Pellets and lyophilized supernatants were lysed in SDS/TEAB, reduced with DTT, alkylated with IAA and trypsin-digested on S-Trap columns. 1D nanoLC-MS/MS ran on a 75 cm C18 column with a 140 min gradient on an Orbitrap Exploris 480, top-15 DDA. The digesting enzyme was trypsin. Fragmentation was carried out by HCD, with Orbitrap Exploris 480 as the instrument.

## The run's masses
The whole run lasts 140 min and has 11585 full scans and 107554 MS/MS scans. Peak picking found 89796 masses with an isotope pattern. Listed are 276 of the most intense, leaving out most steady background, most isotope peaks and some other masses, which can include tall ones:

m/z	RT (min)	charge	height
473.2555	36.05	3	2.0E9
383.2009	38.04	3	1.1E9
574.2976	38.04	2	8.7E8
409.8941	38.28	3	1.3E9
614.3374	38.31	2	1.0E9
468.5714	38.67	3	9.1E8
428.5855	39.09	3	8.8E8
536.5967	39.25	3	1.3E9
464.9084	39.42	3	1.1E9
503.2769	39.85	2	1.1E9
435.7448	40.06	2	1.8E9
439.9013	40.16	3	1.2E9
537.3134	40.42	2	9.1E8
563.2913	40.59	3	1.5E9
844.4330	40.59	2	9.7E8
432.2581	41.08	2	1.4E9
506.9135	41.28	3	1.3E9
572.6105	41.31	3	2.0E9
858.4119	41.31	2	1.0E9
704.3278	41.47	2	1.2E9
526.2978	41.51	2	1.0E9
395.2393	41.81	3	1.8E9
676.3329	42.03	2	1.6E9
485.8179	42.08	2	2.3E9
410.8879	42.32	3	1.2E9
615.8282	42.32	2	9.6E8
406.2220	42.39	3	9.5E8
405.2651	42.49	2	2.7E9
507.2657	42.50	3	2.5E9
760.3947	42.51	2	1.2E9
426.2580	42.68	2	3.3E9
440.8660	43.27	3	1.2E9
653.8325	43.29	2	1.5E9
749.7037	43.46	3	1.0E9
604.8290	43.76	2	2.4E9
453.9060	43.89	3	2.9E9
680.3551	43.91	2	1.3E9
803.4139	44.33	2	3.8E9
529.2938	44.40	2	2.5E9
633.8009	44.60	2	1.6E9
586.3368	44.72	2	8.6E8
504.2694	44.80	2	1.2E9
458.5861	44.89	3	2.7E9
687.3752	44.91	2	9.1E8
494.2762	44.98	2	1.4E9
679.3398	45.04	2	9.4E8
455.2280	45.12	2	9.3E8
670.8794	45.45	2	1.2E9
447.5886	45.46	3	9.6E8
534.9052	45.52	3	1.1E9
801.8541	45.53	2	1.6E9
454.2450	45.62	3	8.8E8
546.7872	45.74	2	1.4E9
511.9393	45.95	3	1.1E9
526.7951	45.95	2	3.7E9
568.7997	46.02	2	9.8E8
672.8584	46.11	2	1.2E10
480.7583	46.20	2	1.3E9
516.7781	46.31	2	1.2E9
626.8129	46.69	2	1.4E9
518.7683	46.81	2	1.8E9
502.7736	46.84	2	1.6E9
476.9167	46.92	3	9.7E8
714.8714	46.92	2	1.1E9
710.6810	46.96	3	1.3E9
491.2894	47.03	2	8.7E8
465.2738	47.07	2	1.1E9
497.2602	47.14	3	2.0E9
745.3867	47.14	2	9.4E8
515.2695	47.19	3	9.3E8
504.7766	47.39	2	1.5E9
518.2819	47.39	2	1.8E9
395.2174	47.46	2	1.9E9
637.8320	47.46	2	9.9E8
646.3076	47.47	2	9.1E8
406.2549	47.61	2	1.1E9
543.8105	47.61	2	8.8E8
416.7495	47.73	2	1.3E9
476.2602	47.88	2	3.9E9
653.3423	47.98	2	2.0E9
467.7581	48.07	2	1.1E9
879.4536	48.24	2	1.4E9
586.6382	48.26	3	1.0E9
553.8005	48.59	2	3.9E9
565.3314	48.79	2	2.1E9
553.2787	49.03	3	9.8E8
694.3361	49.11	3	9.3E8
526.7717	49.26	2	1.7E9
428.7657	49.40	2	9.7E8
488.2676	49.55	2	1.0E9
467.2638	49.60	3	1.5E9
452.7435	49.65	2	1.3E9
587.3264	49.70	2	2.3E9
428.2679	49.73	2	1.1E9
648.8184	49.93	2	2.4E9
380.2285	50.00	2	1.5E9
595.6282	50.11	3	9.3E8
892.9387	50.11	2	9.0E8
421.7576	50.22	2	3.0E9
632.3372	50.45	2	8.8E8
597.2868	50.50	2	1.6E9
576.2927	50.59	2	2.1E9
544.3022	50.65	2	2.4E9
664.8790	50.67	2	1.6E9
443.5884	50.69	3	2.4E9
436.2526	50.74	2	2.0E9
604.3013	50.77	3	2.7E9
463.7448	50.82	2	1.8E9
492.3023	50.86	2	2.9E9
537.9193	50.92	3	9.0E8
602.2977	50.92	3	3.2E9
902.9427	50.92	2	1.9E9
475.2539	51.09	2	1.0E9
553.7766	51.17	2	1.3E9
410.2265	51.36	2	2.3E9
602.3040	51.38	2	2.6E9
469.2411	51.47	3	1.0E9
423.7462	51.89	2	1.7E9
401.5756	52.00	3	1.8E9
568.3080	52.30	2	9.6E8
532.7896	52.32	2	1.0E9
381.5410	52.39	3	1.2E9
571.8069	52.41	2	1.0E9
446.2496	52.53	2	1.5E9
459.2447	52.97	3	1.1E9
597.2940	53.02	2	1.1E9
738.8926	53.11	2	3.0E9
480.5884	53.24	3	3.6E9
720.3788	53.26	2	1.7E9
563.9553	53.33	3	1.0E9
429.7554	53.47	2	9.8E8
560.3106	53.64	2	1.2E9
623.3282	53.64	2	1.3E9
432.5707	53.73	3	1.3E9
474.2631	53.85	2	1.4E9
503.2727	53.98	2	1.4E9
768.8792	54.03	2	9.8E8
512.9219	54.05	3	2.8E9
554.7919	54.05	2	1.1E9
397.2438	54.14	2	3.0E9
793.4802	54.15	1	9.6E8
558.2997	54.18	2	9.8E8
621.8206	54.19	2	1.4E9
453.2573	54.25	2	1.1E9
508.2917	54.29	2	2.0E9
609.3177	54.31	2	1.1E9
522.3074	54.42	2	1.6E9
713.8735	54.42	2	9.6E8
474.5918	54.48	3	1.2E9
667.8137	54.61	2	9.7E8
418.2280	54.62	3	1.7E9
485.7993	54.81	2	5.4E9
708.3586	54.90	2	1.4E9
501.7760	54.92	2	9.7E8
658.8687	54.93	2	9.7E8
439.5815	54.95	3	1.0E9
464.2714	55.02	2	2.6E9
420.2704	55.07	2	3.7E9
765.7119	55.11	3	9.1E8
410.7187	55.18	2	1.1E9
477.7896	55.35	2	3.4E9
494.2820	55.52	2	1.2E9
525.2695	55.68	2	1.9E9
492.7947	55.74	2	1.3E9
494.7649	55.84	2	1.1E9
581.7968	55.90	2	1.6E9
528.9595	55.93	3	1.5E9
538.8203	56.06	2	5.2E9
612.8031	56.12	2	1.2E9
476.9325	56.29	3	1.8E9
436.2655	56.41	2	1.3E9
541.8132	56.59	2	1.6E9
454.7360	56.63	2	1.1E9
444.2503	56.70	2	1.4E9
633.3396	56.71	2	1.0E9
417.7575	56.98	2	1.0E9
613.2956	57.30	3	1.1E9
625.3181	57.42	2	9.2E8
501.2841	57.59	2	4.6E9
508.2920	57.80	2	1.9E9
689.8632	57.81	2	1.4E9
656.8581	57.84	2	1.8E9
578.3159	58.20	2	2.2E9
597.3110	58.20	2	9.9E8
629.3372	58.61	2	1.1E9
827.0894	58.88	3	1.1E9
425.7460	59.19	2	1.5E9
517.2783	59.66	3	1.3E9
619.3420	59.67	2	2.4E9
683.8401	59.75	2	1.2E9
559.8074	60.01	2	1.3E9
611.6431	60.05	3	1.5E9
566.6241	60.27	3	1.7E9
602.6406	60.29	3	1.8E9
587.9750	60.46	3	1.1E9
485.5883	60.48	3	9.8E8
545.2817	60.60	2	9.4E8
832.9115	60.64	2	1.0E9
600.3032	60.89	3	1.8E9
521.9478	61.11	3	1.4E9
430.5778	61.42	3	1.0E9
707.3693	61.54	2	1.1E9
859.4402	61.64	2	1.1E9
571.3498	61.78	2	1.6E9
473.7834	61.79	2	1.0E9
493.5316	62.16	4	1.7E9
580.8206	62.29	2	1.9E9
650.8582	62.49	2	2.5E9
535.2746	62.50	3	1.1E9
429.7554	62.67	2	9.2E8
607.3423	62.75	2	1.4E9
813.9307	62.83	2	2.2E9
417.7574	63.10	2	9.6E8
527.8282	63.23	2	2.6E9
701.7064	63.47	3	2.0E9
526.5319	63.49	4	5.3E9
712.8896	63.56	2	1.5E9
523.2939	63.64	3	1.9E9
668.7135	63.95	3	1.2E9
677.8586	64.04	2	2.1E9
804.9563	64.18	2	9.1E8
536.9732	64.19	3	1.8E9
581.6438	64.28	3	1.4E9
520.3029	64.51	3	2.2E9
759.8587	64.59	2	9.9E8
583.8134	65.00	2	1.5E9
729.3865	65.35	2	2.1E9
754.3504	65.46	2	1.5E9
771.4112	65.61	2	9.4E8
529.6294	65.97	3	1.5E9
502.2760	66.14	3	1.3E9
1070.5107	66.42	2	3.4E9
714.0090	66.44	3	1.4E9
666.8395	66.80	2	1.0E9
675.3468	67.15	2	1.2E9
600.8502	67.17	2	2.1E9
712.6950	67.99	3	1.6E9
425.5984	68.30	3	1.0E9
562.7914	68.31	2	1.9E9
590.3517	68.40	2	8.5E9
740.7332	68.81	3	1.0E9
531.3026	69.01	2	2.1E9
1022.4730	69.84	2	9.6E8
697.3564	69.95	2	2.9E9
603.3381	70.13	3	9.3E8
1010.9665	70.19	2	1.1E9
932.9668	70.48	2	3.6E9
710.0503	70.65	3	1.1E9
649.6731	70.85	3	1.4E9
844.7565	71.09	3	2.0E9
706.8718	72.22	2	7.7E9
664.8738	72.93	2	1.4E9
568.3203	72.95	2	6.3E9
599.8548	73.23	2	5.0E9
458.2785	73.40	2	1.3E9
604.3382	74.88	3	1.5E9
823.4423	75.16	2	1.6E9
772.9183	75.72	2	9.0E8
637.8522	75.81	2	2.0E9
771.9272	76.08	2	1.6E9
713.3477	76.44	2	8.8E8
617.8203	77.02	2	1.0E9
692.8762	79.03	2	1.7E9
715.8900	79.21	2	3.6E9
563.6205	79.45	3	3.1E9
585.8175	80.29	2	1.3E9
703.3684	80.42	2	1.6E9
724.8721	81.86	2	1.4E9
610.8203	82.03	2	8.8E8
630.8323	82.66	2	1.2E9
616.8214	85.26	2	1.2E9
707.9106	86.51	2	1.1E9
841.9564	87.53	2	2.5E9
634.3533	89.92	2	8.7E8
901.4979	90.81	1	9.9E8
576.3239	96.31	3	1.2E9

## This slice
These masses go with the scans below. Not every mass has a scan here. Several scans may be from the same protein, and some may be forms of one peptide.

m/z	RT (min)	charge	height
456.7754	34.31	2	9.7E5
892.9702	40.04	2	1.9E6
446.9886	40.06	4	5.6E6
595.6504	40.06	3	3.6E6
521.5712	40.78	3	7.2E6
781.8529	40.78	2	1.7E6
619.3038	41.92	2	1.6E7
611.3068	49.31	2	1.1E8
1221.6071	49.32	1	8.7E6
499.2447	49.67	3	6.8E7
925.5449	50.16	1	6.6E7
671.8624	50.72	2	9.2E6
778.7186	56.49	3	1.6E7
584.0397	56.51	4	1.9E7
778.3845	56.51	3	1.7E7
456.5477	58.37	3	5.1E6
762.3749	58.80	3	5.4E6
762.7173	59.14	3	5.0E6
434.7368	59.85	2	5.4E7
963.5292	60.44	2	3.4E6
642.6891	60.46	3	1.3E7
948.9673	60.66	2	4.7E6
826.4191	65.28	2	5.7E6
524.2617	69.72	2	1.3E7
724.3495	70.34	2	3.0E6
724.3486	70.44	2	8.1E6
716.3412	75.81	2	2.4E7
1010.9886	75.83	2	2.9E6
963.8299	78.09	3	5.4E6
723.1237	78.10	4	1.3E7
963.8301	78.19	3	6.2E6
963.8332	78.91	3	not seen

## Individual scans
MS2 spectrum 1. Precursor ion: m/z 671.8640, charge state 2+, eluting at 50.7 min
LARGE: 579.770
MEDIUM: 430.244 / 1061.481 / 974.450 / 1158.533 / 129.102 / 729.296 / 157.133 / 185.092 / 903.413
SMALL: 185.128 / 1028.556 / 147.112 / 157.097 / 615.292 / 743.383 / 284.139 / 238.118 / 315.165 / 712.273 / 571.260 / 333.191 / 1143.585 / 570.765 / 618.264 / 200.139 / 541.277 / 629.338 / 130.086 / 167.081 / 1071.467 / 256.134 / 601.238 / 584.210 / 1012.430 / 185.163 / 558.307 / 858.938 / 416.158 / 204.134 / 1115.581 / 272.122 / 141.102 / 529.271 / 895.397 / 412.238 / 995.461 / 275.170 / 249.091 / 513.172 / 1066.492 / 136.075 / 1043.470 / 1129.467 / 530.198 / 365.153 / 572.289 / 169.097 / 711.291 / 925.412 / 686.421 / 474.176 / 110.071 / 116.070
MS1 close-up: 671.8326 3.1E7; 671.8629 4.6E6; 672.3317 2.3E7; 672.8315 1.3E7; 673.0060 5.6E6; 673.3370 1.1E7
Call: AKDPNMINALAGK
How sure: fairly high
Peaks accounted for:
m/z 147.112: y(1) +K
m/z 204.134: y(2) +G
m/z 275.170: y(3) +A
m/z 686.421: y(7)
m/z 1028.556: y(10) +PNM
m/z 1143.585: y(11) +D
m/z 572.289: y(11)++
m/z 200.139: b(2) +AK
m/z 315.165: b(3) +D
m/z 129.102: y(1)-H2O
m/z 130.086: y(1)-NH3
Further peaks fit a co-eluting peptide: LAPSAC[+57.0215]NAQPWK (2+, m/z 671.83): b(2) 185.128, y(2) 333.191, y(3) 430.244, y(5) 629.338, y(6) 743.383, y(7) 903.413, y(8) 974.450, y(9) 1061.481, y(10) 1158.533

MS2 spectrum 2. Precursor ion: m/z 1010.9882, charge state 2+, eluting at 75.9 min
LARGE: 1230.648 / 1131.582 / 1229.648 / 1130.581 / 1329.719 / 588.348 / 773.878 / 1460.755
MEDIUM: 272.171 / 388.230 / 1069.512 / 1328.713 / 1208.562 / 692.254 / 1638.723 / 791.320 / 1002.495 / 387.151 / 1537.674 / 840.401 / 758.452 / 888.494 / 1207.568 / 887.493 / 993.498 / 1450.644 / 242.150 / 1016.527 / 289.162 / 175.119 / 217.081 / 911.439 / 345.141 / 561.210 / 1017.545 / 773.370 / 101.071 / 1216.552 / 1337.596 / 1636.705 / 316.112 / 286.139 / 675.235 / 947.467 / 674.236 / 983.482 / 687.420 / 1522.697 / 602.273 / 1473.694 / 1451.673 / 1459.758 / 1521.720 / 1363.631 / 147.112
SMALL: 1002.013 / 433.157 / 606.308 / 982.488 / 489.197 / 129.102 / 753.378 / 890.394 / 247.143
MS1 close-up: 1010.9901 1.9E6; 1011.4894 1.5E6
Call: TDSEQMVVNEEAVSIVNR at M+1
How sure: high
Peaks accounted for:
m/z 175.119: y(1) +R
m/z 289.162: y(2) +N
m/z 388.230: y(3) +V
m/z 588.348: y(5) +SI
m/z 687.420: y(6) +V
m/z 758.452: y(7) +A
m/z 887.493: y(8) +E
m/z 1016.527: y(9) +E
m/z 1130.581: y(10) +N
m/z 1229.648: y(11) +V
m/z 1328.713: y(12) +V
m/z 1459.758: y(13) +M
m/z 217.081: b(2) +TD
m/z 433.157: b(4) +SE
m/z 561.210: b(5) +Q
m/z 692.254: b(6) +M
m/z 791.320: b(7) +V
m/z 890.394: b(8) +V
m/z 674.236: b(6)-H2O
m/z 675.235: b(6)-NH3
m/z 345.141: int. SEQ
m/z 101.071: Q immonium
m/z 888.494: y(8) 13C
m/z 1131.582: y(10) 13C
m/z 1230.648: y(11) 13C
m/z 1329.719: y(12) 13C
m/z 1460.755: y(13) 13C

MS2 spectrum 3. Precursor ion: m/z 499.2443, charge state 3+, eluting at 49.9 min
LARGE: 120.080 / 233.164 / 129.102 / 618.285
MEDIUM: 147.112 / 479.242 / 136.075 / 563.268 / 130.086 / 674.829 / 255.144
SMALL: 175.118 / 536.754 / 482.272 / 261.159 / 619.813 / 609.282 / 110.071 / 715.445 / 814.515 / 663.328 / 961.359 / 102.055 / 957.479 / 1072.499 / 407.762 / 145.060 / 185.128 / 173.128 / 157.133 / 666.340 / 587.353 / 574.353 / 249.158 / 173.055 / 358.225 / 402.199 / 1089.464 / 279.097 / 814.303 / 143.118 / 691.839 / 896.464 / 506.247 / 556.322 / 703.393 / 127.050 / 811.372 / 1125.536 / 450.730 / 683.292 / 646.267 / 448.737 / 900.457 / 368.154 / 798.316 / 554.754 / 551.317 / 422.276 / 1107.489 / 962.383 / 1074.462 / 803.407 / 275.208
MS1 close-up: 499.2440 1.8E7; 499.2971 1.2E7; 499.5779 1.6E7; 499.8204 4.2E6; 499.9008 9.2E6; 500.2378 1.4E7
Call: FLYDGPHDEFKK
How sure: high
Peaks accounted for:
m/z 147.112: y(1) +K
m/z 275.208: y(2) +K
m/z 422.276: y(3) +F
m/z 551.317: y(4) +E
m/z 666.340: y(5) +D
m/z 803.407: y(6) +H
m/z 402.199: y(6)++
m/z 900.457: y(7) +P
m/z 450.730: y(7)++
m/z 957.479: y(8) +G
m/z 479.242: y(8)++
m/z 1072.499: y(9) +D
m/z 536.754: y(9)++
m/z 618.285: y(10)++ +Y
m/z 674.829: y(11)++ +L
m/z 261.159: b(2) +FL
m/z 1074.462: b(9)
m/z 129.102: y(1)-H2O
m/z 130.086: y(1)-NH3
m/z 609.282: y(10)-H2O++
m/z 233.164: a(2)
m/z 145.060: int. DG-CO
m/z 173.055: int. DG
m/z 279.097: int. YD
m/z 102.055: E immonium
m/z 110.071: H immonium
m/z 120.080: F immonium
m/z 136.075: Y immonium
Further peaks fit a co-eluting peptide: TEHMFFEGEKIK (3+, m/z 499.25): b(3) 368.154, y(5) 574.353, b(5) 646.267, y(6) 703.393

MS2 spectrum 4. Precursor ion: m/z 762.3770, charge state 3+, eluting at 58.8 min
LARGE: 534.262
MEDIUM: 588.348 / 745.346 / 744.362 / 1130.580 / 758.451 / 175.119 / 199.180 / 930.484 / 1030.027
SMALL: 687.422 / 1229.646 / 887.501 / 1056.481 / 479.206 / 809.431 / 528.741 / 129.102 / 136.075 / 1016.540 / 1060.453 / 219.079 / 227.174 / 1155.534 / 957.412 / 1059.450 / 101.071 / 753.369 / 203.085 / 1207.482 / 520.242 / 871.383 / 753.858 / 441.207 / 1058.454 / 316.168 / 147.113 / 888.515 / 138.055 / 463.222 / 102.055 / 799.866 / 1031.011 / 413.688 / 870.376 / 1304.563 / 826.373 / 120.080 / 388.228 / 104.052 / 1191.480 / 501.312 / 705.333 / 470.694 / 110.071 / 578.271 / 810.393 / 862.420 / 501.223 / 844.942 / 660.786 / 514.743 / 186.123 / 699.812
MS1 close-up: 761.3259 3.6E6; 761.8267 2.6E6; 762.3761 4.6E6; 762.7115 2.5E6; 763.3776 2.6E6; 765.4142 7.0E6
Call: HKTDSEQMVVNEEAVSIVNR
How sure: high
Peaks accounted for:
m/z 175.119: y(1) +R
m/z 388.228: y(3) +VN
m/z 501.312: y(4) +I
m/z 588.348: y(5) +S
m/z 687.422: y(6) +V
m/z 758.451: y(7) +A
m/z 887.501: y(8) +E
m/z 1016.540: y(9) +E
m/z 1130.580: y(10) +N
m/z 1229.646: y(11) +V
m/z 826.373: b(7)
m/z 413.688: b(7)++
m/z 957.412: b(8) +M
m/z 479.206: b(8)++
m/z 1056.481: b(9) +V
m/z 528.741: b(9)++
m/z 1155.534: b(10) +V
m/z 578.271: b(10)++
m/z 699.812: b(12)++ +NE
m/z 799.866: b(14)++ +EA
m/z 470.694: b(8)-NH3++
m/z 101.071: Q immonium
m/z 102.055: E immonium
m/z 104.052: M immonium
m/z 110.071: H immonium

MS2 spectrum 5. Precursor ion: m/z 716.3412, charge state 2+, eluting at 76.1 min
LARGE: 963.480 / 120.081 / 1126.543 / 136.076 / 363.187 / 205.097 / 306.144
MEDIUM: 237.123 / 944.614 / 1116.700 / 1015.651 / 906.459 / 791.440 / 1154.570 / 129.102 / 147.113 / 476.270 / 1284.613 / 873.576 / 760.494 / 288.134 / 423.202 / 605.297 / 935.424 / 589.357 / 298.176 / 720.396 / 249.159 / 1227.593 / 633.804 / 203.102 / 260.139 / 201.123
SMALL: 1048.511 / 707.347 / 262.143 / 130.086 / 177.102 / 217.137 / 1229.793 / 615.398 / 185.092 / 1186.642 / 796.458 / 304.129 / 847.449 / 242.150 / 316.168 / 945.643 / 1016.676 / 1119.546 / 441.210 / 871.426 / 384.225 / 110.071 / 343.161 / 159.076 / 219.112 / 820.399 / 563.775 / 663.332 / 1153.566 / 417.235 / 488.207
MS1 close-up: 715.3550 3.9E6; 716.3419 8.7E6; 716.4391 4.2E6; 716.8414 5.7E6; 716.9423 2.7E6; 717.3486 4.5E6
Call: FGTYGDAMLITDK
How sure: high
Peaks accounted for:
m/z 147.113: y(1) +K
m/z 363.187: y(3) +TD
m/z 476.270: y(4) +I
m/z 589.357: y(5) +L
m/z 720.396: y(6) +M
m/z 791.440: y(7) +A
m/z 906.459: y(8) +D
m/z 963.480: y(9) +G
m/z 1126.543: y(10) +Y
m/z 563.775: y(10)++
m/z 1227.593: y(11) +T
m/z 1284.613: y(12) +G
m/z 205.097: b(2) +FG
m/z 306.144: b(3) +T
m/z 129.102: y(1)-H2O
m/z 130.086: y(1)-NH3
m/z 605.297: y(11)-H2O++
m/z 633.804: y(12)-H2O++
m/z 288.134: b(3)-H2O
m/z 177.102: a(2)
m/z 159.076: int. GT
m/z 316.168: int. AML
m/z 120.081: F immonium
m/z 136.076: Y immonium
Further peaks fit a co-eluting peptide: TTLTAAITTVLAKK (2+, m/z 716.44): b(2) 203.102, b(4) 417.235, y(7) 760.494, y(8) 873.576, y(9) 944.614, y(10) 1015.651, y(11) 1116.700

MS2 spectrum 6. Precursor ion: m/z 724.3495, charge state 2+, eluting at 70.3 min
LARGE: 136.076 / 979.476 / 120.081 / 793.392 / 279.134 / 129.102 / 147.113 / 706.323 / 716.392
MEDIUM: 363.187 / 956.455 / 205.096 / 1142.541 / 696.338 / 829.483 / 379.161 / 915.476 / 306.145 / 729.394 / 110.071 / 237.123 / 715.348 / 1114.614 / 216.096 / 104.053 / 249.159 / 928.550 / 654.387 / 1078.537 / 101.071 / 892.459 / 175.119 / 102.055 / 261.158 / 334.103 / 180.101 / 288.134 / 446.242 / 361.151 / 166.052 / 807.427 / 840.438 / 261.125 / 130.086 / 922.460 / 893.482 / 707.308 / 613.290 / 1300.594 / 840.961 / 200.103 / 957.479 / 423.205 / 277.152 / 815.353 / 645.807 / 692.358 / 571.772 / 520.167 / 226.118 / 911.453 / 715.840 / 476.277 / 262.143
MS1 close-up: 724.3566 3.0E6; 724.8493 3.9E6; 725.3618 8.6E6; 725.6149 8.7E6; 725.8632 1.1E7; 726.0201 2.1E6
Against scan 5, the neutral mass is about 16.02 Da heavier. The peaks in common include scan 5's b(2), b(3), y(1), y(3) and y(4). Moved by the same mass, divided by the ion's charge: that scan's y(8) to 922.460, y(9) to 979.476, y(10) to 1142.541, y(10)++ to 571.772.
Call: FGTYGDAM[+15.9949]LITDK
How sure: fairly high
Peaks accounted for:
m/z 147.113: y(1) +K
m/z 262.143: y(2) +D
m/z 363.187: y(3) +T
m/z 476.277: y(4) +I
m/z 807.427: y(7) +AM[+15.9949]L
m/z 922.460: y(8) +D
m/z 979.476: y(9) +G
m/z 1142.541: y(10) +Y
m/z 571.772: y(10)++
m/z 1300.594: y(12) +GT
m/z 205.096: b(2) +FG
m/z 306.145: b(3) +T
m/z 129.102: y(1)-H2O
m/z 130.086: y(1)-NH3
m/z 915.476: y(9)-CH4SO
m/z 1078.537: y(10)-CH4SO
m/z 613.290: y(11)-H2O++
m/z 288.134: b(3)-H2O
m/z 379.161: int. GTYG
m/z 104.053: M immonium
m/z 120.081: F immonium
m/z 136.076: Y immonium

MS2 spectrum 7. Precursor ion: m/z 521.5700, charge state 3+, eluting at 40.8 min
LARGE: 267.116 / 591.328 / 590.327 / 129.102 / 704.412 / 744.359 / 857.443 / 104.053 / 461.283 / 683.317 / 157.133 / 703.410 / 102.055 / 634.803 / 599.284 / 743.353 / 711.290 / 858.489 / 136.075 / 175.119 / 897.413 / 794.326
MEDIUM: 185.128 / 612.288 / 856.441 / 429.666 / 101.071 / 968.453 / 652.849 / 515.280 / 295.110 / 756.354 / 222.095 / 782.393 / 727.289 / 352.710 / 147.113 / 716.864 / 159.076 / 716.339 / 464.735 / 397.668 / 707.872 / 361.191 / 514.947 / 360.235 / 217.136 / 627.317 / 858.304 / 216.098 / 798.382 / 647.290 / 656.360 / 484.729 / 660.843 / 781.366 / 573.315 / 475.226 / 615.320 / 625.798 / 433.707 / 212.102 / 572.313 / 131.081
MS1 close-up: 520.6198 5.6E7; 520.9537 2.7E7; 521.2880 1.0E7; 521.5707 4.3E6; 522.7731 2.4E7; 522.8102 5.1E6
Call: MYAGTAADVAHENGR
How sure: high
Peaks accounted for:
m/z 175.119: y(1) +R
m/z 475.226: y(4) +ENG
m/z 612.288: y(5) +H
m/z 683.317: y(6) +A
m/z 782.393: y(7) +V
m/z 897.413: y(8) +D
m/z 968.453: y(9) +A
m/z 484.729: y(9)++
m/z 599.284: y(12)++ +GTA
m/z 634.803: y(13)++ +A
m/z 716.339: y(14)++ +Y
m/z 295.110: b(2) +MY
m/z 625.798: y(13)-H2O++
m/z 267.116: a(2)
m/z 102.055: E immonium
m/z 104.053: M immonium
m/z 136.075: Y immonium
Further peaks fit a co-eluting peptide: KQVEEEIIETGKR (3+, m/z 520.28): y(3) 360.235, y(4) 461.283, y(5) 590.327, y(6) 703.410, b(6) 743.353, b(7) 856.441

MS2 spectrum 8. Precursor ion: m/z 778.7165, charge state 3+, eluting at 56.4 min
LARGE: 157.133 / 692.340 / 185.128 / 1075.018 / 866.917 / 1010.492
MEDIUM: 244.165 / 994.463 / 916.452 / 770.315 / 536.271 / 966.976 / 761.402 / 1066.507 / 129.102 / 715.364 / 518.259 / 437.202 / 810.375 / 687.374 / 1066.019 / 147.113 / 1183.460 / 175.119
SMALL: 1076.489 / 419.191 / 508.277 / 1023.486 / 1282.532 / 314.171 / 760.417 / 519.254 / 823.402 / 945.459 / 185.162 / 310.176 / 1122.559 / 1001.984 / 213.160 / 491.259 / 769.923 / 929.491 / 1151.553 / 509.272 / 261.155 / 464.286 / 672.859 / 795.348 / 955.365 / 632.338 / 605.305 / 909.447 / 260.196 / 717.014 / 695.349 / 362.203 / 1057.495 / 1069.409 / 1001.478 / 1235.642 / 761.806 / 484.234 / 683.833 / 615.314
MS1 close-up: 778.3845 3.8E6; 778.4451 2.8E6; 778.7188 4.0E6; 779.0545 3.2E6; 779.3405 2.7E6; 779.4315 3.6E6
Call: AIESTVSTDGHLKPYEGWTNK at M+1
How sure: high
Peaks accounted for:
m/z 147.113: y(1) +K
m/z 261.155: y(2) +N
m/z 362.203: y(3) +T
m/z 605.305: y(5) +GW
m/z 994.463: y(8) +PYE
m/z 1122.559: y(9) +K
m/z 1235.642: y(10) +L
m/z 715.364: y(12)++ +GH
m/z 823.402: y(14)++ +TD
m/z 866.917: y(15)++ +S
m/z 916.452: y(16)++ +V
m/z 966.976: y(17)++ +T
m/z 1010.492: y(18)++ +S
m/z 1075.018: y(19)++ +E
m/z 717.014: y(19)+++
m/z 185.128: b(2) +AI
m/z 314.171: b(3) +E
m/z 129.102: y(1)-H2O
m/z 1001.478: y(18)-H2O++
m/z 1001.984: y(18)-NH3++
m/z 1066.507: y(19)-NH3++
m/z 157.133: a(2)
m/z 518.259: int. KPYE

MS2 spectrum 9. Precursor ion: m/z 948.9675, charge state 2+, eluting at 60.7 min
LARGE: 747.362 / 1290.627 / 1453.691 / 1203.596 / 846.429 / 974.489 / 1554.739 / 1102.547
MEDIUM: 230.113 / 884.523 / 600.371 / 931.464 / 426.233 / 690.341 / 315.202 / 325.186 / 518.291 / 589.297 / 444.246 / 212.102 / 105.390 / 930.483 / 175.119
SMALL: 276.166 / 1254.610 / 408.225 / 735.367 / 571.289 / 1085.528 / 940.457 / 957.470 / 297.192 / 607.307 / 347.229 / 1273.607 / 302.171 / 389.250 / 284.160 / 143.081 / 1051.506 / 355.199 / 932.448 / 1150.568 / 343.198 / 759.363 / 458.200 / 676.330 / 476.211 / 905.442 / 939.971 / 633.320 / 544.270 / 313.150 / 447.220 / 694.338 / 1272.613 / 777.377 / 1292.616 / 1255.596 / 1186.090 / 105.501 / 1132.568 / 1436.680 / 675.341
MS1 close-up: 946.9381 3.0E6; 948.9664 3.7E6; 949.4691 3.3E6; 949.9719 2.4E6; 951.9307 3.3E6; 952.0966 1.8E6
Call: AASLTYSTQQVGGDELTR
How sure: high
Peaks accounted for:
m/z 175.119: y(1) +R
m/z 276.166: y(2) +T
m/z 389.250: y(3) +L
m/z 518.291: y(4) +E
m/z 633.320: y(5) +D
m/z 690.341: y(6) +G
m/z 747.362: y(7) +G
m/z 846.429: y(8) +V
m/z 974.489: y(9) +Q
m/z 1102.547: y(10) +Q
m/z 1203.596: y(11) +T
m/z 1290.627: y(12) +S
m/z 1453.691: y(13) +Y
m/z 1554.739: y(14) +T
m/z 143.081: b(2) +AA
m/z 230.113: b(3) +S
m/z 343.198: b(4) +L
m/z 444.246: b(5) +T
m/z 607.307: b(6) +Y
m/z 694.338: b(7) +S
m/z 1051.506: b(10) +TQQ
m/z 1150.568: b(11) +V
m/z 957.470: y(9)-NH3
m/z 1085.528: y(10)-NH3
m/z 1272.613: y(12)-H2O
m/z 1273.607: y(12)-NH3
m/z 212.102: b(3)-H2O
m/z 325.186: b(4)-H2O
m/z 426.233: b(5)-H2O
m/z 589.297: b(6)-H2O
m/z 676.330: b(7)-H2O
m/z 777.377: b(8)-H2O
m/z 905.442: b(9)-H2O
m/z 1132.568: b(11)-H2O
m/z 315.202: a(4)
m/z 939.971: parent-H2O++
m/z 940.457: parent-NH3++
m/z 284.160: int. SLT-H2O
m/z 302.171: int. SLT

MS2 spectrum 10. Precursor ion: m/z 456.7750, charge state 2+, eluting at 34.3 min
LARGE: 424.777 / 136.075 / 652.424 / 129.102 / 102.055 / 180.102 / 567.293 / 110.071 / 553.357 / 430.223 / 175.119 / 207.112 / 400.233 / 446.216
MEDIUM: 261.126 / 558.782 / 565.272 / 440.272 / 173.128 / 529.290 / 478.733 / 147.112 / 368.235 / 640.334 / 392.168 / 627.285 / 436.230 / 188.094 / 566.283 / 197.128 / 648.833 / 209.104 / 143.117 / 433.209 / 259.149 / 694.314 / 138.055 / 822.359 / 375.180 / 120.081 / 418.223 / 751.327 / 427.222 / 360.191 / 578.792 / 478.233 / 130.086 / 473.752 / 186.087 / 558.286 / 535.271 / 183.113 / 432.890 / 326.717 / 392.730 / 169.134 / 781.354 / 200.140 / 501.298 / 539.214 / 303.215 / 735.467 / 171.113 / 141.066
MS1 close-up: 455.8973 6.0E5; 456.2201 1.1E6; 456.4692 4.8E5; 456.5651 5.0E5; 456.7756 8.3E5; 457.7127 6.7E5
Call: LM[+15.9949]VLHRK
How sure: high
Peaks accounted for:
m/z 147.112: y(1) +K
m/z 303.215: y(2) +R
m/z 440.272: y(3) +H
m/z 553.357: y(4) +L
m/z 652.424: y(5) +V
m/z 326.717: y(5)++
m/z 400.233: y(6)++ +M[+15.9949]
m/z 261.126: b(2) +LM[+15.9949]
m/z 360.191: b(3) +V
m/z 129.102: y(1)-H2O
m/z 130.086: y(1)-NH3
m/z 735.467: y(6)-CH4SO
m/z 368.235: y(6)-CH4SO++
m/z 197.128: b(2)-CH4SO
m/z 424.777: parent-CH4SO++
m/z 110.071: H immonium

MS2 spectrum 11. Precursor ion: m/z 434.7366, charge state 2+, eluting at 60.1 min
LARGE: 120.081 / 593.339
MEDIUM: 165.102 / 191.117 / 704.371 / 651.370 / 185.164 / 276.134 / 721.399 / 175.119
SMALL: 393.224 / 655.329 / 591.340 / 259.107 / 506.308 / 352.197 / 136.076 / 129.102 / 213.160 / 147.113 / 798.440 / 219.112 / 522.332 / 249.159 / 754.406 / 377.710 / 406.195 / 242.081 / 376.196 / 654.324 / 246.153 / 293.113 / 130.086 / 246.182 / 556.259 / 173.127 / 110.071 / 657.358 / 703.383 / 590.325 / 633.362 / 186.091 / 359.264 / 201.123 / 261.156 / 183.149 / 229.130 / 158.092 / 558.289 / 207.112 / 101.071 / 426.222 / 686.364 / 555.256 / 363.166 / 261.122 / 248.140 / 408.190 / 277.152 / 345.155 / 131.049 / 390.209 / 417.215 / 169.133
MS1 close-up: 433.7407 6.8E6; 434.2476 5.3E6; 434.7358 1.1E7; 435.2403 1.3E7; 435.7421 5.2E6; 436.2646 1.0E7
Call: FQSIFAR
How sure: high
Peaks accounted for:
m/z 175.119: y(1) +R
m/z 246.153: y(2) +A
m/z 393.224: y(3) +F
m/z 506.308: y(4) +I
m/z 593.339: y(5) +S
m/z 721.399: y(6) +Q
m/z 276.134: b(2) +FQ
m/z 363.166: b(3) +S
m/z 158.092: y(1)-NH3
m/z 229.130: y(2)-NH3
m/z 376.196: y(3)-NH3
m/z 703.383: y(6)-H2O
m/z 704.371: y(6)-NH3
m/z 352.197: y(6)-H2O++
m/z 259.107: b(2)-NH3
m/z 345.155: b(3)-H2O
m/z 248.140: a(2)
m/z 426.222: parent-NH3++
m/z 173.127: int. SI-CO
m/z 191.117: int. FA-CO
m/z 201.123: int. SI
m/z 219.112: int. FA
m/z 101.071: Q immonium
m/z 120.081: F immonium

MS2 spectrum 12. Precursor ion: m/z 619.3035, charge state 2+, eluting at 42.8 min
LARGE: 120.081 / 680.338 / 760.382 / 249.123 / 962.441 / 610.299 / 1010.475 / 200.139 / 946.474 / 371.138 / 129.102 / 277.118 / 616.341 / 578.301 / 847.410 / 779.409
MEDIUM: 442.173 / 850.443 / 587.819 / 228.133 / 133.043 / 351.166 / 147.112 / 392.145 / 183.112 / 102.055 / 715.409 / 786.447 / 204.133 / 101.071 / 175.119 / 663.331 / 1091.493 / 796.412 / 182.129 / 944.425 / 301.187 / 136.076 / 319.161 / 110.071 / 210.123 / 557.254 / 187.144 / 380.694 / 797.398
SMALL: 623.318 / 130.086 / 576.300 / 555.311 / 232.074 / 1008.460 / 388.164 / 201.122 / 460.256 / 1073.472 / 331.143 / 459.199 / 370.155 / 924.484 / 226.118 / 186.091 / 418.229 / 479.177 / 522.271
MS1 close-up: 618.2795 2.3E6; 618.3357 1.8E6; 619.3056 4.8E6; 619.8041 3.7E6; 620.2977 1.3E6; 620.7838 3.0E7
Call: QVC[+57.0215]AVGTTVM[+15.9949]R
How sure: high
Peaks accounted for:
m/z 175.119: y(1) +R
m/z 522.271: y(4) +TVM[+15.9949]
m/z 623.318: y(5) +T
m/z 680.338: y(6) +G
m/z 779.409: y(7) +V
m/z 850.443: y(8) +A
m/z 1010.475: y(9) +C[+57.0215]
m/z 228.133: b(2) +QV
m/z 388.164: b(3) +C[+57.0215]
m/z 459.199: b(4) +A
m/z 616.341: y(6)-CH4SO
m/z 715.409: y(7)-CH4SO
m/z 786.447: y(8)-CH4SO
m/z 946.474: y(9)-CH4SO
m/z 210.123: b(2)-H2O
m/z 370.155: b(3)-H2O
m/z 371.138: b(3)-NH3
m/z 442.173: b(4)-NH3
m/z 101.071: a(1)
m/z 200.139: a(2)
m/z 610.299: parent-H2O++
m/z 331.143: int. VC[+57.0215]A
m/z 133.043: C(cam) immonium

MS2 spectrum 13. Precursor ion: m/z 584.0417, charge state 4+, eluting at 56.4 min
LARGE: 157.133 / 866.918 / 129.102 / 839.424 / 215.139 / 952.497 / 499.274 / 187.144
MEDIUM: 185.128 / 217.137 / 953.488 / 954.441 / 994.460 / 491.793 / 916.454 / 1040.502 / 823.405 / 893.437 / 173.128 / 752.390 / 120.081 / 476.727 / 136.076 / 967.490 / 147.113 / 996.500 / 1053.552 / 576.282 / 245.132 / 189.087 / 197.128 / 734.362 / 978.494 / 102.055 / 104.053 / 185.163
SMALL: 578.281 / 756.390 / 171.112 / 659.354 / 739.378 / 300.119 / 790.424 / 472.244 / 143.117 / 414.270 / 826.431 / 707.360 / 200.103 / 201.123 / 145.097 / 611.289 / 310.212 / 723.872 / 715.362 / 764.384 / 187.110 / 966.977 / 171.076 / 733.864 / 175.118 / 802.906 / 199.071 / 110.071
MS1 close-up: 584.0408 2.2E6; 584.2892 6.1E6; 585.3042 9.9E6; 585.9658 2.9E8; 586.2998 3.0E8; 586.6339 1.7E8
Call: AIESTVSTDGHLKPYEGWTNK
How sure: fairly high
Peaks accounted for:
m/z 147.113: y(1) +K
m/z 994.460: y(8)
m/z 715.362: y(12)++
m/z 823.405: y(14)++ +TD
m/z 866.918: y(15)++ +S
m/z 578.281: y(15)+++
m/z 916.454: y(16)++ +V
m/z 966.977: y(17)++ +T
m/z 185.128: b(2) +AI
m/z 893.437: b(17)++
m/z 129.102: y(1)-H2O
m/z 157.133: a(2)
m/z 102.055: E immonium
m/z 110.071: H immonium
m/z 136.076: Y immonium

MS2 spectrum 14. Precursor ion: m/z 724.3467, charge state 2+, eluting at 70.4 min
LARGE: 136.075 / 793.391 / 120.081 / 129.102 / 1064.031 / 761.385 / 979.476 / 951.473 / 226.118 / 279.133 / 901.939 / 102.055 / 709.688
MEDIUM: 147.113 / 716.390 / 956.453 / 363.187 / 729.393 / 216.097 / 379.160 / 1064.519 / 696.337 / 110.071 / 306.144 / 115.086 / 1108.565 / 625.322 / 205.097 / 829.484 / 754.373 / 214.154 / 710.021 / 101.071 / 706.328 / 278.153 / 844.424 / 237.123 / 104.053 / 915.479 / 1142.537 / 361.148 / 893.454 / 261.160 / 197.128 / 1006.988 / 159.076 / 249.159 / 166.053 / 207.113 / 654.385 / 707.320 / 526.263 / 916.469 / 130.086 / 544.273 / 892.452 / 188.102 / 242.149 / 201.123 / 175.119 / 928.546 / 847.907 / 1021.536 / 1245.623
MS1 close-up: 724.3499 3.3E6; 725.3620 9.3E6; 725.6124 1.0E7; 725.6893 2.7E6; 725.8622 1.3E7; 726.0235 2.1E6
Same precursor as scan 6 and at about the same time. Recurring here: that scan's b(2), b(3), y(1), y(3), y(9) and y(10).
Call: FGTYGDAM[+15.9949]LITDK
How sure: medium
Alternatives: NTYIYPPAFSM[+15.9949]K (very low)
The fragments do not clearly separate these candidates.
Peaks accounted for (top candidate):
m/z 147.113: y(1) +K
m/z 363.187: y(3) +TD
m/z 979.476: y(9)
m/z 1142.537: y(10) +Y
m/z 205.097: b(2) +FG
m/z 306.144: b(3) +T
m/z 129.102: y(1)-H2O
m/z 130.086: y(1)-NH3
m/z 915.479: y(9)-CH4SO
m/z 278.153: a(3)
m/z 379.160: int. GTYG
m/z 104.053: M immonium
m/z 120.081: F immonium
m/z 136.075: Y immonium

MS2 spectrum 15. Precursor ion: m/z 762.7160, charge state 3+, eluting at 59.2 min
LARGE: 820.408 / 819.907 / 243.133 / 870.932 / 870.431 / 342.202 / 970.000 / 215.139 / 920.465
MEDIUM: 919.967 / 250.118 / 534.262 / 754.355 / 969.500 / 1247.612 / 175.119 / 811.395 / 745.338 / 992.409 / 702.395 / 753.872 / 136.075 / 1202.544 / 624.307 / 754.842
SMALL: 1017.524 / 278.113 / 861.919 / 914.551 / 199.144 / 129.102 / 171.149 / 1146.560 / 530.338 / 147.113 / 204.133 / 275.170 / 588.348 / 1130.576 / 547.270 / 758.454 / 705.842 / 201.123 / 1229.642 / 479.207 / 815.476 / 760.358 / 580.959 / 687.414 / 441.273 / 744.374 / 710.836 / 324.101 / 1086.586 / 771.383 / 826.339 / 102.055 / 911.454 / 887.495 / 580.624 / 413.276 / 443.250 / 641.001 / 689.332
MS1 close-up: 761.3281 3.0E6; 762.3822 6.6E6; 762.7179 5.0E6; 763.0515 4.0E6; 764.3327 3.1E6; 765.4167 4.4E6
Call: HKTDSEQMVVNEEAVSIVNR at M+1
How sure: fairly high
Peaks accounted for:
m/z 175.119: y(1) +R
m/z 588.348: y(5)
m/z 687.414: y(6) +V
m/z 758.454: y(7) +A
m/z 887.495: y(8) +E
m/z 1130.576: y(10) +NE
m/z 1229.642: y(11) +V
m/z 479.207: b(8)++
m/z 102.055: E immonium

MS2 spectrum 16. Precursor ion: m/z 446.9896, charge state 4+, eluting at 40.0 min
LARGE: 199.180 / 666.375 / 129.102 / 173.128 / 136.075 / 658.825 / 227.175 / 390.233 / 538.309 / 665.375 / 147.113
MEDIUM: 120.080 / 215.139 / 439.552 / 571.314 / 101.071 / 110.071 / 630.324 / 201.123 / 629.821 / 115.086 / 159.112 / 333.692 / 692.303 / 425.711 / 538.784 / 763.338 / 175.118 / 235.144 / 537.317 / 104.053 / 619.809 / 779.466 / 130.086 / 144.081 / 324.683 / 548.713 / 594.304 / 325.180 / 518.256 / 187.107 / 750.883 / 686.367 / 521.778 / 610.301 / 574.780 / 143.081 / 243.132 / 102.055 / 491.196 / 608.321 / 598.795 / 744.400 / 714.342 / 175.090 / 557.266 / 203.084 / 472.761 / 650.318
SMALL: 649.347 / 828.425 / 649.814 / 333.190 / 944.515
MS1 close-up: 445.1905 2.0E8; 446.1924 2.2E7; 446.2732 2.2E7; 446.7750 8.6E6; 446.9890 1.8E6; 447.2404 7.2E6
Call: ILLEPATDKDGNENKK
How sure: fairly high
Peaks accounted for:
m/z 147.113: y(1) +K
m/z 574.780: y(10)++
m/z 610.301: y(11)++ +A
m/z 658.825: y(12)++ +P
m/z 439.552: y(12)+++
m/z 227.175: b(2) +IL
m/z 129.102: y(1)-H2O
m/z 130.086: y(1)-NH3
m/z 649.814: y(12)-H2O++
m/z 714.342: y(13)-H2O++
m/z 199.180: a(2)
m/z 102.055: E immonium
m/z 650.318: y(12)-H2O++ 13C

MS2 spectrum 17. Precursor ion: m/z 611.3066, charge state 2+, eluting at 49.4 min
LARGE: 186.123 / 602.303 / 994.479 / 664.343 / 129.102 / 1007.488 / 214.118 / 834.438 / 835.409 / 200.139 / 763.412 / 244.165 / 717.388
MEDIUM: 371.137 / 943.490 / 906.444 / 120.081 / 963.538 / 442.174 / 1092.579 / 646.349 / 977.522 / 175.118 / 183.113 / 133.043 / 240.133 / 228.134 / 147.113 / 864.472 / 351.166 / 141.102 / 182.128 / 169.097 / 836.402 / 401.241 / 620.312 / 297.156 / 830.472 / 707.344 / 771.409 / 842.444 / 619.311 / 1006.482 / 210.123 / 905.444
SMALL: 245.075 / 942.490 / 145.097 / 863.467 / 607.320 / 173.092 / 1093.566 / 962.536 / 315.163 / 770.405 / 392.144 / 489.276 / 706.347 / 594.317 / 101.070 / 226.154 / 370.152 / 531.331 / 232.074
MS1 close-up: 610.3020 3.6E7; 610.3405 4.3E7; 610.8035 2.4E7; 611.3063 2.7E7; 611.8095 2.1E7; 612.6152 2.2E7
Against scan 12, this peptide measures about 15.99 Da lighter. Shared peaks include scan 12's b(2) and y(1). Moved by the same mass: scan 12's y(5) to 607.320, y(6) to 664.343, y(7) to 763.412, y(9) to 994.479.
Call: QVC[+57.0215]AVGTTVMR
How sure: high
Peaks accounted for:
m/z 175.118: y(1) +R
m/z 607.320: y(5)
m/z 664.343: y(6) +G
m/z 763.412: y(7) +V
m/z 994.479: y(9) +C[+57.0215]A
m/z 228.134: b(2) +QV
m/z 210.123: b(2)-H2O
m/z 370.152: b(3)-H2O
m/z 371.137: b(3)-NH3
m/z 442.174: b(4)-NH3
m/z 101.070: a(1)
m/z 200.139: a(2)
m/z 602.303: parent-H2O++
m/z 133.043: C(cam) immonium
Further peaks fit a co-eluting peptide: NVTAGASPM[+15.9949]DIK (2+, m/z 610.30): y(1) 147.113, b(2) 214.118, b(3) 315.163, y(5) 619.311, y(6) 706.347, y(10) 1006.482

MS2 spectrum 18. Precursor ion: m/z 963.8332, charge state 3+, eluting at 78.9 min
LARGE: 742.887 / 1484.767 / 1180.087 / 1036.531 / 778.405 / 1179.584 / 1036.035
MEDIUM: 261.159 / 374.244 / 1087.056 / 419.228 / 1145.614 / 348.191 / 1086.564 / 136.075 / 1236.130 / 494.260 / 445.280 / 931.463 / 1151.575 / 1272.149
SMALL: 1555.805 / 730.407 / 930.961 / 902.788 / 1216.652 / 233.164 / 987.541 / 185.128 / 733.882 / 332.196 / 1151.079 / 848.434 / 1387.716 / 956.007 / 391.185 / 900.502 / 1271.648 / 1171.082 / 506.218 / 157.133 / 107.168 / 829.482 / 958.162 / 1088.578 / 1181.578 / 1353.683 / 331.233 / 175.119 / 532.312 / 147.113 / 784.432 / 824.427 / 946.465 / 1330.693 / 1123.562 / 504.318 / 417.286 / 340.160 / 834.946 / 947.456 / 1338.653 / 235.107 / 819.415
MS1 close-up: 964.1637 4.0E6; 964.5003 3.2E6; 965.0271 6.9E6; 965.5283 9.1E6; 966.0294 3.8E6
Call: ALYALGETPLPHSIINRPVEPDDSER
How sure: fairly high
Peaks accounted for:
m/z 175.119: y(1) +R
m/z 506.218: y(4) +DSE
m/z 930.961: y(16)++
m/z 1036.035: y(18)++ +PL
m/z 1086.564: y(19)++ +T
m/z 1151.079: y(20)++ +E
m/z 1179.584: y(21)++ +G
m/z 1236.130: y(22)++ +L
m/z 1271.648: y(23)++ +A
m/z 185.128: b(2) +AL
m/z 348.191: b(3) +Y
m/z 419.228: b(4) +A
m/z 532.312: b(5) +L
m/z 819.415: b(8) +GET
m/z 1171.082: y(21)-NH3++
m/z 157.133: a(2)
m/z 504.318: a(5)
m/z 958.162: parent-NH3+++
m/z 136.075: Y immonium
m/z 931.463: y(16)++ 13C
m/z 1036.531: y(18)++ 13C
m/z 1151.575: y(20)++ 13C
m/z 1180.087: y(21)++ 13C
m/z 1272.149: y(23)++ 13C

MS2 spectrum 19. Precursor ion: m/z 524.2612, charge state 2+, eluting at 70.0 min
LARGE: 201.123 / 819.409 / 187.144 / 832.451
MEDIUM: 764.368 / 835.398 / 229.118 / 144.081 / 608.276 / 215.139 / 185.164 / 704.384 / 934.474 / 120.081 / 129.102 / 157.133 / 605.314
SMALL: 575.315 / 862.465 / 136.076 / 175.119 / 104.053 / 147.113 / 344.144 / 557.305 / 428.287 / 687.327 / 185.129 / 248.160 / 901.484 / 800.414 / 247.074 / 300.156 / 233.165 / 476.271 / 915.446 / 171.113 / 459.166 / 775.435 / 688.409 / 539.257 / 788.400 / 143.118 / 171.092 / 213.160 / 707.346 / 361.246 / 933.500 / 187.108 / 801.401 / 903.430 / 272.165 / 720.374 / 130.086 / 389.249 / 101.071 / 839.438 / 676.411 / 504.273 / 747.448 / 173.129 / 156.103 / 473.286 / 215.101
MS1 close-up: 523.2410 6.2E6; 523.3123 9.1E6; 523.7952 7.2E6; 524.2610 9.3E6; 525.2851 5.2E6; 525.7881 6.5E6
Call: DIDVEDLTK
How sure: high
Peaks accounted for:
m/z 147.113: y(1) +K
m/z 248.160: y(2) +T
m/z 361.246: y(3) +L
m/z 476.271: y(4) +D
m/z 605.314: y(5) +E
m/z 704.384: y(6) +V
m/z 819.409: y(7) +D
m/z 229.118: b(2) +DI
m/z 344.144: b(3) +D
m/z 129.102: y(1)-H2O
m/z 130.086: y(1)-NH3
m/z 801.401: y(7)-H2O
m/z 201.123: a(2)

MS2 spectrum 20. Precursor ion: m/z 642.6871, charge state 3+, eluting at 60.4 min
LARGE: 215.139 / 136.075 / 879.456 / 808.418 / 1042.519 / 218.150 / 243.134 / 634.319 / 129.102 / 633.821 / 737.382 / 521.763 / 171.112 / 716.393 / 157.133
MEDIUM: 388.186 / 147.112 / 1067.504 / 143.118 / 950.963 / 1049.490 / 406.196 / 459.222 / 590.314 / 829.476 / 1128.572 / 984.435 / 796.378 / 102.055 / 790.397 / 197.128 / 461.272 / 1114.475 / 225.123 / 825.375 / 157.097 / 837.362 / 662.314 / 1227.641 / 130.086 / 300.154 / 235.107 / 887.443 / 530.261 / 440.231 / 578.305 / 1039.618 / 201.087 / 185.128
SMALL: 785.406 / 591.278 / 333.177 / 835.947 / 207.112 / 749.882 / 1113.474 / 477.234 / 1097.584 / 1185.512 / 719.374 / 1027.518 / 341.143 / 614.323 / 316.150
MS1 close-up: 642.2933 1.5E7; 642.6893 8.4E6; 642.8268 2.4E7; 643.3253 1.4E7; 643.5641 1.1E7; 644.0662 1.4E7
Call: GVVTDTKGEPIIGANVVEK
How sure: fairly high
Peaks accounted for:
m/z 147.112: y(1) +K
m/z 716.393: y(7)
m/z 829.476: y(8) +I
m/z 1039.618: y(10) +PI
m/z 835.947: y(16)++
m/z 157.097: b(2) +GV
m/z 887.443: b(9)
m/z 1097.584: b(11) +PI
m/z 130.086: y(1)-NH3
m/z 129.102: a(2)
m/z 102.055: E immonium
Further peaks fit a co-eluting peptide: VAEFDDALM[+15.9949]EK (2+, m/z 642.29): b(2) 171.112, b(3) 300.154, y(7) 837.362, y(8) 984.435, y(9) 1113.474

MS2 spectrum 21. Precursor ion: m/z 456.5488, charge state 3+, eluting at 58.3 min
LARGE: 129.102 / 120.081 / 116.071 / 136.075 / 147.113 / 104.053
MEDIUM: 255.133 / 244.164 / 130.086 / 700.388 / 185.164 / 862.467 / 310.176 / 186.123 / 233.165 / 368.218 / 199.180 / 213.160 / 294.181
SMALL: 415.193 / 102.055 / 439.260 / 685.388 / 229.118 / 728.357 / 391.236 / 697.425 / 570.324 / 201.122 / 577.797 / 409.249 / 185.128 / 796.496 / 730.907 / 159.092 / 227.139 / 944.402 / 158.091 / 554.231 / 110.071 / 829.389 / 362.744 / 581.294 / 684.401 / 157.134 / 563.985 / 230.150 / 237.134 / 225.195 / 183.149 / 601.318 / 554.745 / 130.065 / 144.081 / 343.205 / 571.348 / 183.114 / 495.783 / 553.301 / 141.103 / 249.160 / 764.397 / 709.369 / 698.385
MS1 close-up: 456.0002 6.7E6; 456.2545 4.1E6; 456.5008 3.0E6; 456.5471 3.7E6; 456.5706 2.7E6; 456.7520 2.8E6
Compared with scan 3, this peptide measures about 128.09 Da lighter. Recurring here: that scan's y(1). Shifted by that mass, divided by the ion's charge: that scan's y(3) to 294.181 (y(2) here), y(8) to 829.389 (y(7) here), y(8)++ to 415.193 (y(7)++ here), y(9) to 944.402 (y(8) here), y(10)++ to 554.231 (y(9)++ here).
Call: FLYDGPHDEFK
How sure: high
Peaks accounted for:
m/z 147.113: y(1) +K
m/z 294.181: y(2) +F
m/z 829.389: y(7)
m/z 415.193: y(7)++
m/z 944.402: y(8) +D
m/z 554.231: y(9)++ +Y
m/z 129.102: y(1)-H2O
m/z 130.086: y(1)-NH3
m/z 233.165: a(2)
m/z 102.055: E immonium
m/z 110.071: H immonium
m/z 120.081: F immonium
m/z 136.075: Y immonium

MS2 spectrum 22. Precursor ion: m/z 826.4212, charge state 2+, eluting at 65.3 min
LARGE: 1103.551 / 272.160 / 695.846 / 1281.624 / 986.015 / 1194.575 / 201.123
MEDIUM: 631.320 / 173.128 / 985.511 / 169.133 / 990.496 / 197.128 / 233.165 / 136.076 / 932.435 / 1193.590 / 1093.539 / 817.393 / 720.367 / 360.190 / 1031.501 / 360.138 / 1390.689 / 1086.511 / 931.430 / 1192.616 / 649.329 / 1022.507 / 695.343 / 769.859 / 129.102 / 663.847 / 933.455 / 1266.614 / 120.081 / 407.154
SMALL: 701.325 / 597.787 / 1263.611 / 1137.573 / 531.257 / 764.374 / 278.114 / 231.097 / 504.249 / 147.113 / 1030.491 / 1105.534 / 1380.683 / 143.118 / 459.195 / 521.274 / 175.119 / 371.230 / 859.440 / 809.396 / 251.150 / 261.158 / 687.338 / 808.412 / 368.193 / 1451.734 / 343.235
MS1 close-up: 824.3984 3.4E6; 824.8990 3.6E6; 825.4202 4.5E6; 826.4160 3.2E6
Call: no peptide assigned
Some peaks fit a peptide that may have been co-isolated: TEEVVAYNYNPVPR (2+, m/z 825.91): y(1) 175.119, b(2) 231.097, b(3) 360.138, y(7) 859.440, y(8) 1022.507, y(9) 1093.539, y(10) 1192.616

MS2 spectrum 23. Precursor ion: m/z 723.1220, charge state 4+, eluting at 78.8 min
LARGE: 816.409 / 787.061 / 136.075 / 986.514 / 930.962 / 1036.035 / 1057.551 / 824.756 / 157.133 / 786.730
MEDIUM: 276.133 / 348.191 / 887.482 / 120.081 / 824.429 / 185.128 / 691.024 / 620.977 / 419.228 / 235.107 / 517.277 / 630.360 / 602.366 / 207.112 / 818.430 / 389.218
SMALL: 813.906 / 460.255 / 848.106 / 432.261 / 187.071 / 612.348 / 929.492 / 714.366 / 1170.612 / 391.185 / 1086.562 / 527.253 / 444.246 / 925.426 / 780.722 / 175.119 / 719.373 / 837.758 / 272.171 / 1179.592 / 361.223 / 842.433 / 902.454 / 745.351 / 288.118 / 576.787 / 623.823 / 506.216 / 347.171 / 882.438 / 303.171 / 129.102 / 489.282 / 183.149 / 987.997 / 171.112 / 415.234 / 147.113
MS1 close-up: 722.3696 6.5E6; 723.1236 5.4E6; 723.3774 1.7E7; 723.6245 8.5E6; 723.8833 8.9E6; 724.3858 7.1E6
Same neutral mass as scan 18, in a different charge state and at about the same time. Shared peaks include that scan's b(3), b(4), y(1), y(4), y(16)++, y(18)++, y(19)++ and y(21)++.
Call: ALYALGETPLPHSIINRPVEPDDSER
How sure: fairly high
Peaks accounted for:
m/z 175.119: y(1) +R
m/z 506.216: y(4) +DSE
m/z 813.906: y(14)++
m/z 882.438: y(15)++ +H
m/z 930.962: y(16)++ +P
m/z 620.977: y(16)+++
m/z 1036.035: y(18)++ +PL
m/z 691.024: y(18)+++
m/z 1086.562: y(19)++ +T
m/z 1179.592: y(21)++ +GE
m/z 786.730: y(21)+++
m/z 824.429: y(22)+++ +L
m/z 848.106: y(23)+++ +A
m/z 902.454: y(24)+++ +Y
m/z 185.128: b(2) +AL
m/z 348.191: b(3) +Y
m/z 419.228: b(4) +A
m/z 157.133: a(2)
m/z 288.118: int. GET
m/z 136.075: Y immonium
m/z 787.061: y(21)+++ 13C
m/z 824.756: y(22)+++ 13C
Further peaks fit a co-eluting peptide: GAFLAGLPGGEESIK (2+, m/z 723.38): y(1) 147.113, b(3) 276.133, b(4) 389.218, b(5) 460.255, b(6) 517.277, b(7) 630.360, y(8) 816.409, y(9) 929.492, y(10) 986.514, y(11) 1057.551

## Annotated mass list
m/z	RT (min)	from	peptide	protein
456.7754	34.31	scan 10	LM[+15.9949]VLHRK	queA
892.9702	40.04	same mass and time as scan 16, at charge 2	ILLEPATDKDGNENKK	Ferrienterobactin receptor (A0A6N2RIQ4)
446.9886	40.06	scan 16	ILLEPATDKDGNENKK	Ferrienterobactin receptor (A0A6N2RIQ4)
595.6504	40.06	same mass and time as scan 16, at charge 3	ILLEPATDKDGNENKK	Ferrienterobactin receptor (A0A6N2RIQ4)
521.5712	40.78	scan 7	MYAGTAADVAHENGR	Ferrienterobactin receptor (A0A6N2RIQ4)
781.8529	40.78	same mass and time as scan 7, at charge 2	MYAGTAADVAHENGR	Ferrienterobactin receptor (A0A6N2RIQ4)
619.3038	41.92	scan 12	QVC[+57.0215]AVGTTVM[+15.9949]R	queA
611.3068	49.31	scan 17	QVC[+57.0215]AVGTTVMR	queA
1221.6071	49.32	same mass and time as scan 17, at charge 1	QVC[+57.0215]AVGTTVMR	queA
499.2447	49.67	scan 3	FLYDGPHDEFKK	queA
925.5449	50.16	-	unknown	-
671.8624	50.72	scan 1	AKDPNMINALAGK	Ferrienterobactin receptor (A0A6N2RIQ4)
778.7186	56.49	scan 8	AIESTVSTDGHLKPYEGWTNK at M+1	queA
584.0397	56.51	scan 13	AIESTVSTDGHLKPYEGWTNK	queA
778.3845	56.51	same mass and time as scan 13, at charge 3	AIESTVSTDGHLKPYEGWTNK	queA
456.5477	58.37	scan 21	FLYDGPHDEFK	queA
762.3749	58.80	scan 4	HKTDSEQMVVNEEAVSIVNR	queA
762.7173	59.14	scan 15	HKTDSEQMVVNEEAVSIVNR at M+1	queA
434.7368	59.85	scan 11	FQSIFAR	queA
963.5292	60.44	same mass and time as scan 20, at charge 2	GVVTDTKGEPIIGANVVEK	Ferrienterobactin receptor (A0A6N2RIQ4)
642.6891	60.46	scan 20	GVVTDTKGEPIIGANVVEK	Ferrienterobactin receptor (A0A6N2RIQ4)
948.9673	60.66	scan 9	AASLTYSTQQVGGDELTR	Ferrienterobactin receptor (A0A6N2RIQ4)
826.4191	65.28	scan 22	unknown	-
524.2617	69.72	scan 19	DIDVEDLTK	queA
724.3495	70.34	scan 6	FGTYGDAM[+15.9949]LITDK	queA
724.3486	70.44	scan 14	FGTYGDAM[+15.9949]LITDK (uncertain)	queA, if the peptide is right
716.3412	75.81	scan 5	FGTYGDAMLITDK	queA
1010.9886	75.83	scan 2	TDSEQMVVNEEAVSIVNR at M+1	queA
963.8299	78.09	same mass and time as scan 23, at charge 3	ALYALGETPLPHSIINRPVEPDDSER	queA
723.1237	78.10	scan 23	ALYALGETPLPHSIINRPVEPDDSER	queA
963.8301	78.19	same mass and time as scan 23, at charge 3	ALYALGETPLPHSIINRPVEPDDSER	queA
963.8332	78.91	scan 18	ALYALGETPLPHSIINRPVEPDDSER	queA

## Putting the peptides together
- Scans 1, 7, 9, 16 and 20: 5 peptides of Ferrienterobactin receptor (fepA_1, A0A6N2RIQ4, Bacteroides intestinalis). These scans cover residues 143-161, 230-260, 602-616 and 940-955 of its 1141 residues.
- Scans 2, 3, 4, 5, 6, 8, 10, 11, 12, 13, 15, 17, 18, 19, 21 and 23: 11 peptides of S-adenosylmethionine:tRNA ribosyltransferase-isomerase (queA, A0A3E4L303, Bacteroides intestinalis). These scans cover residues 28-34, 135-179, 222-250, 257-288 and 340-352 of its 352 residues. Scan 14 may belong here too.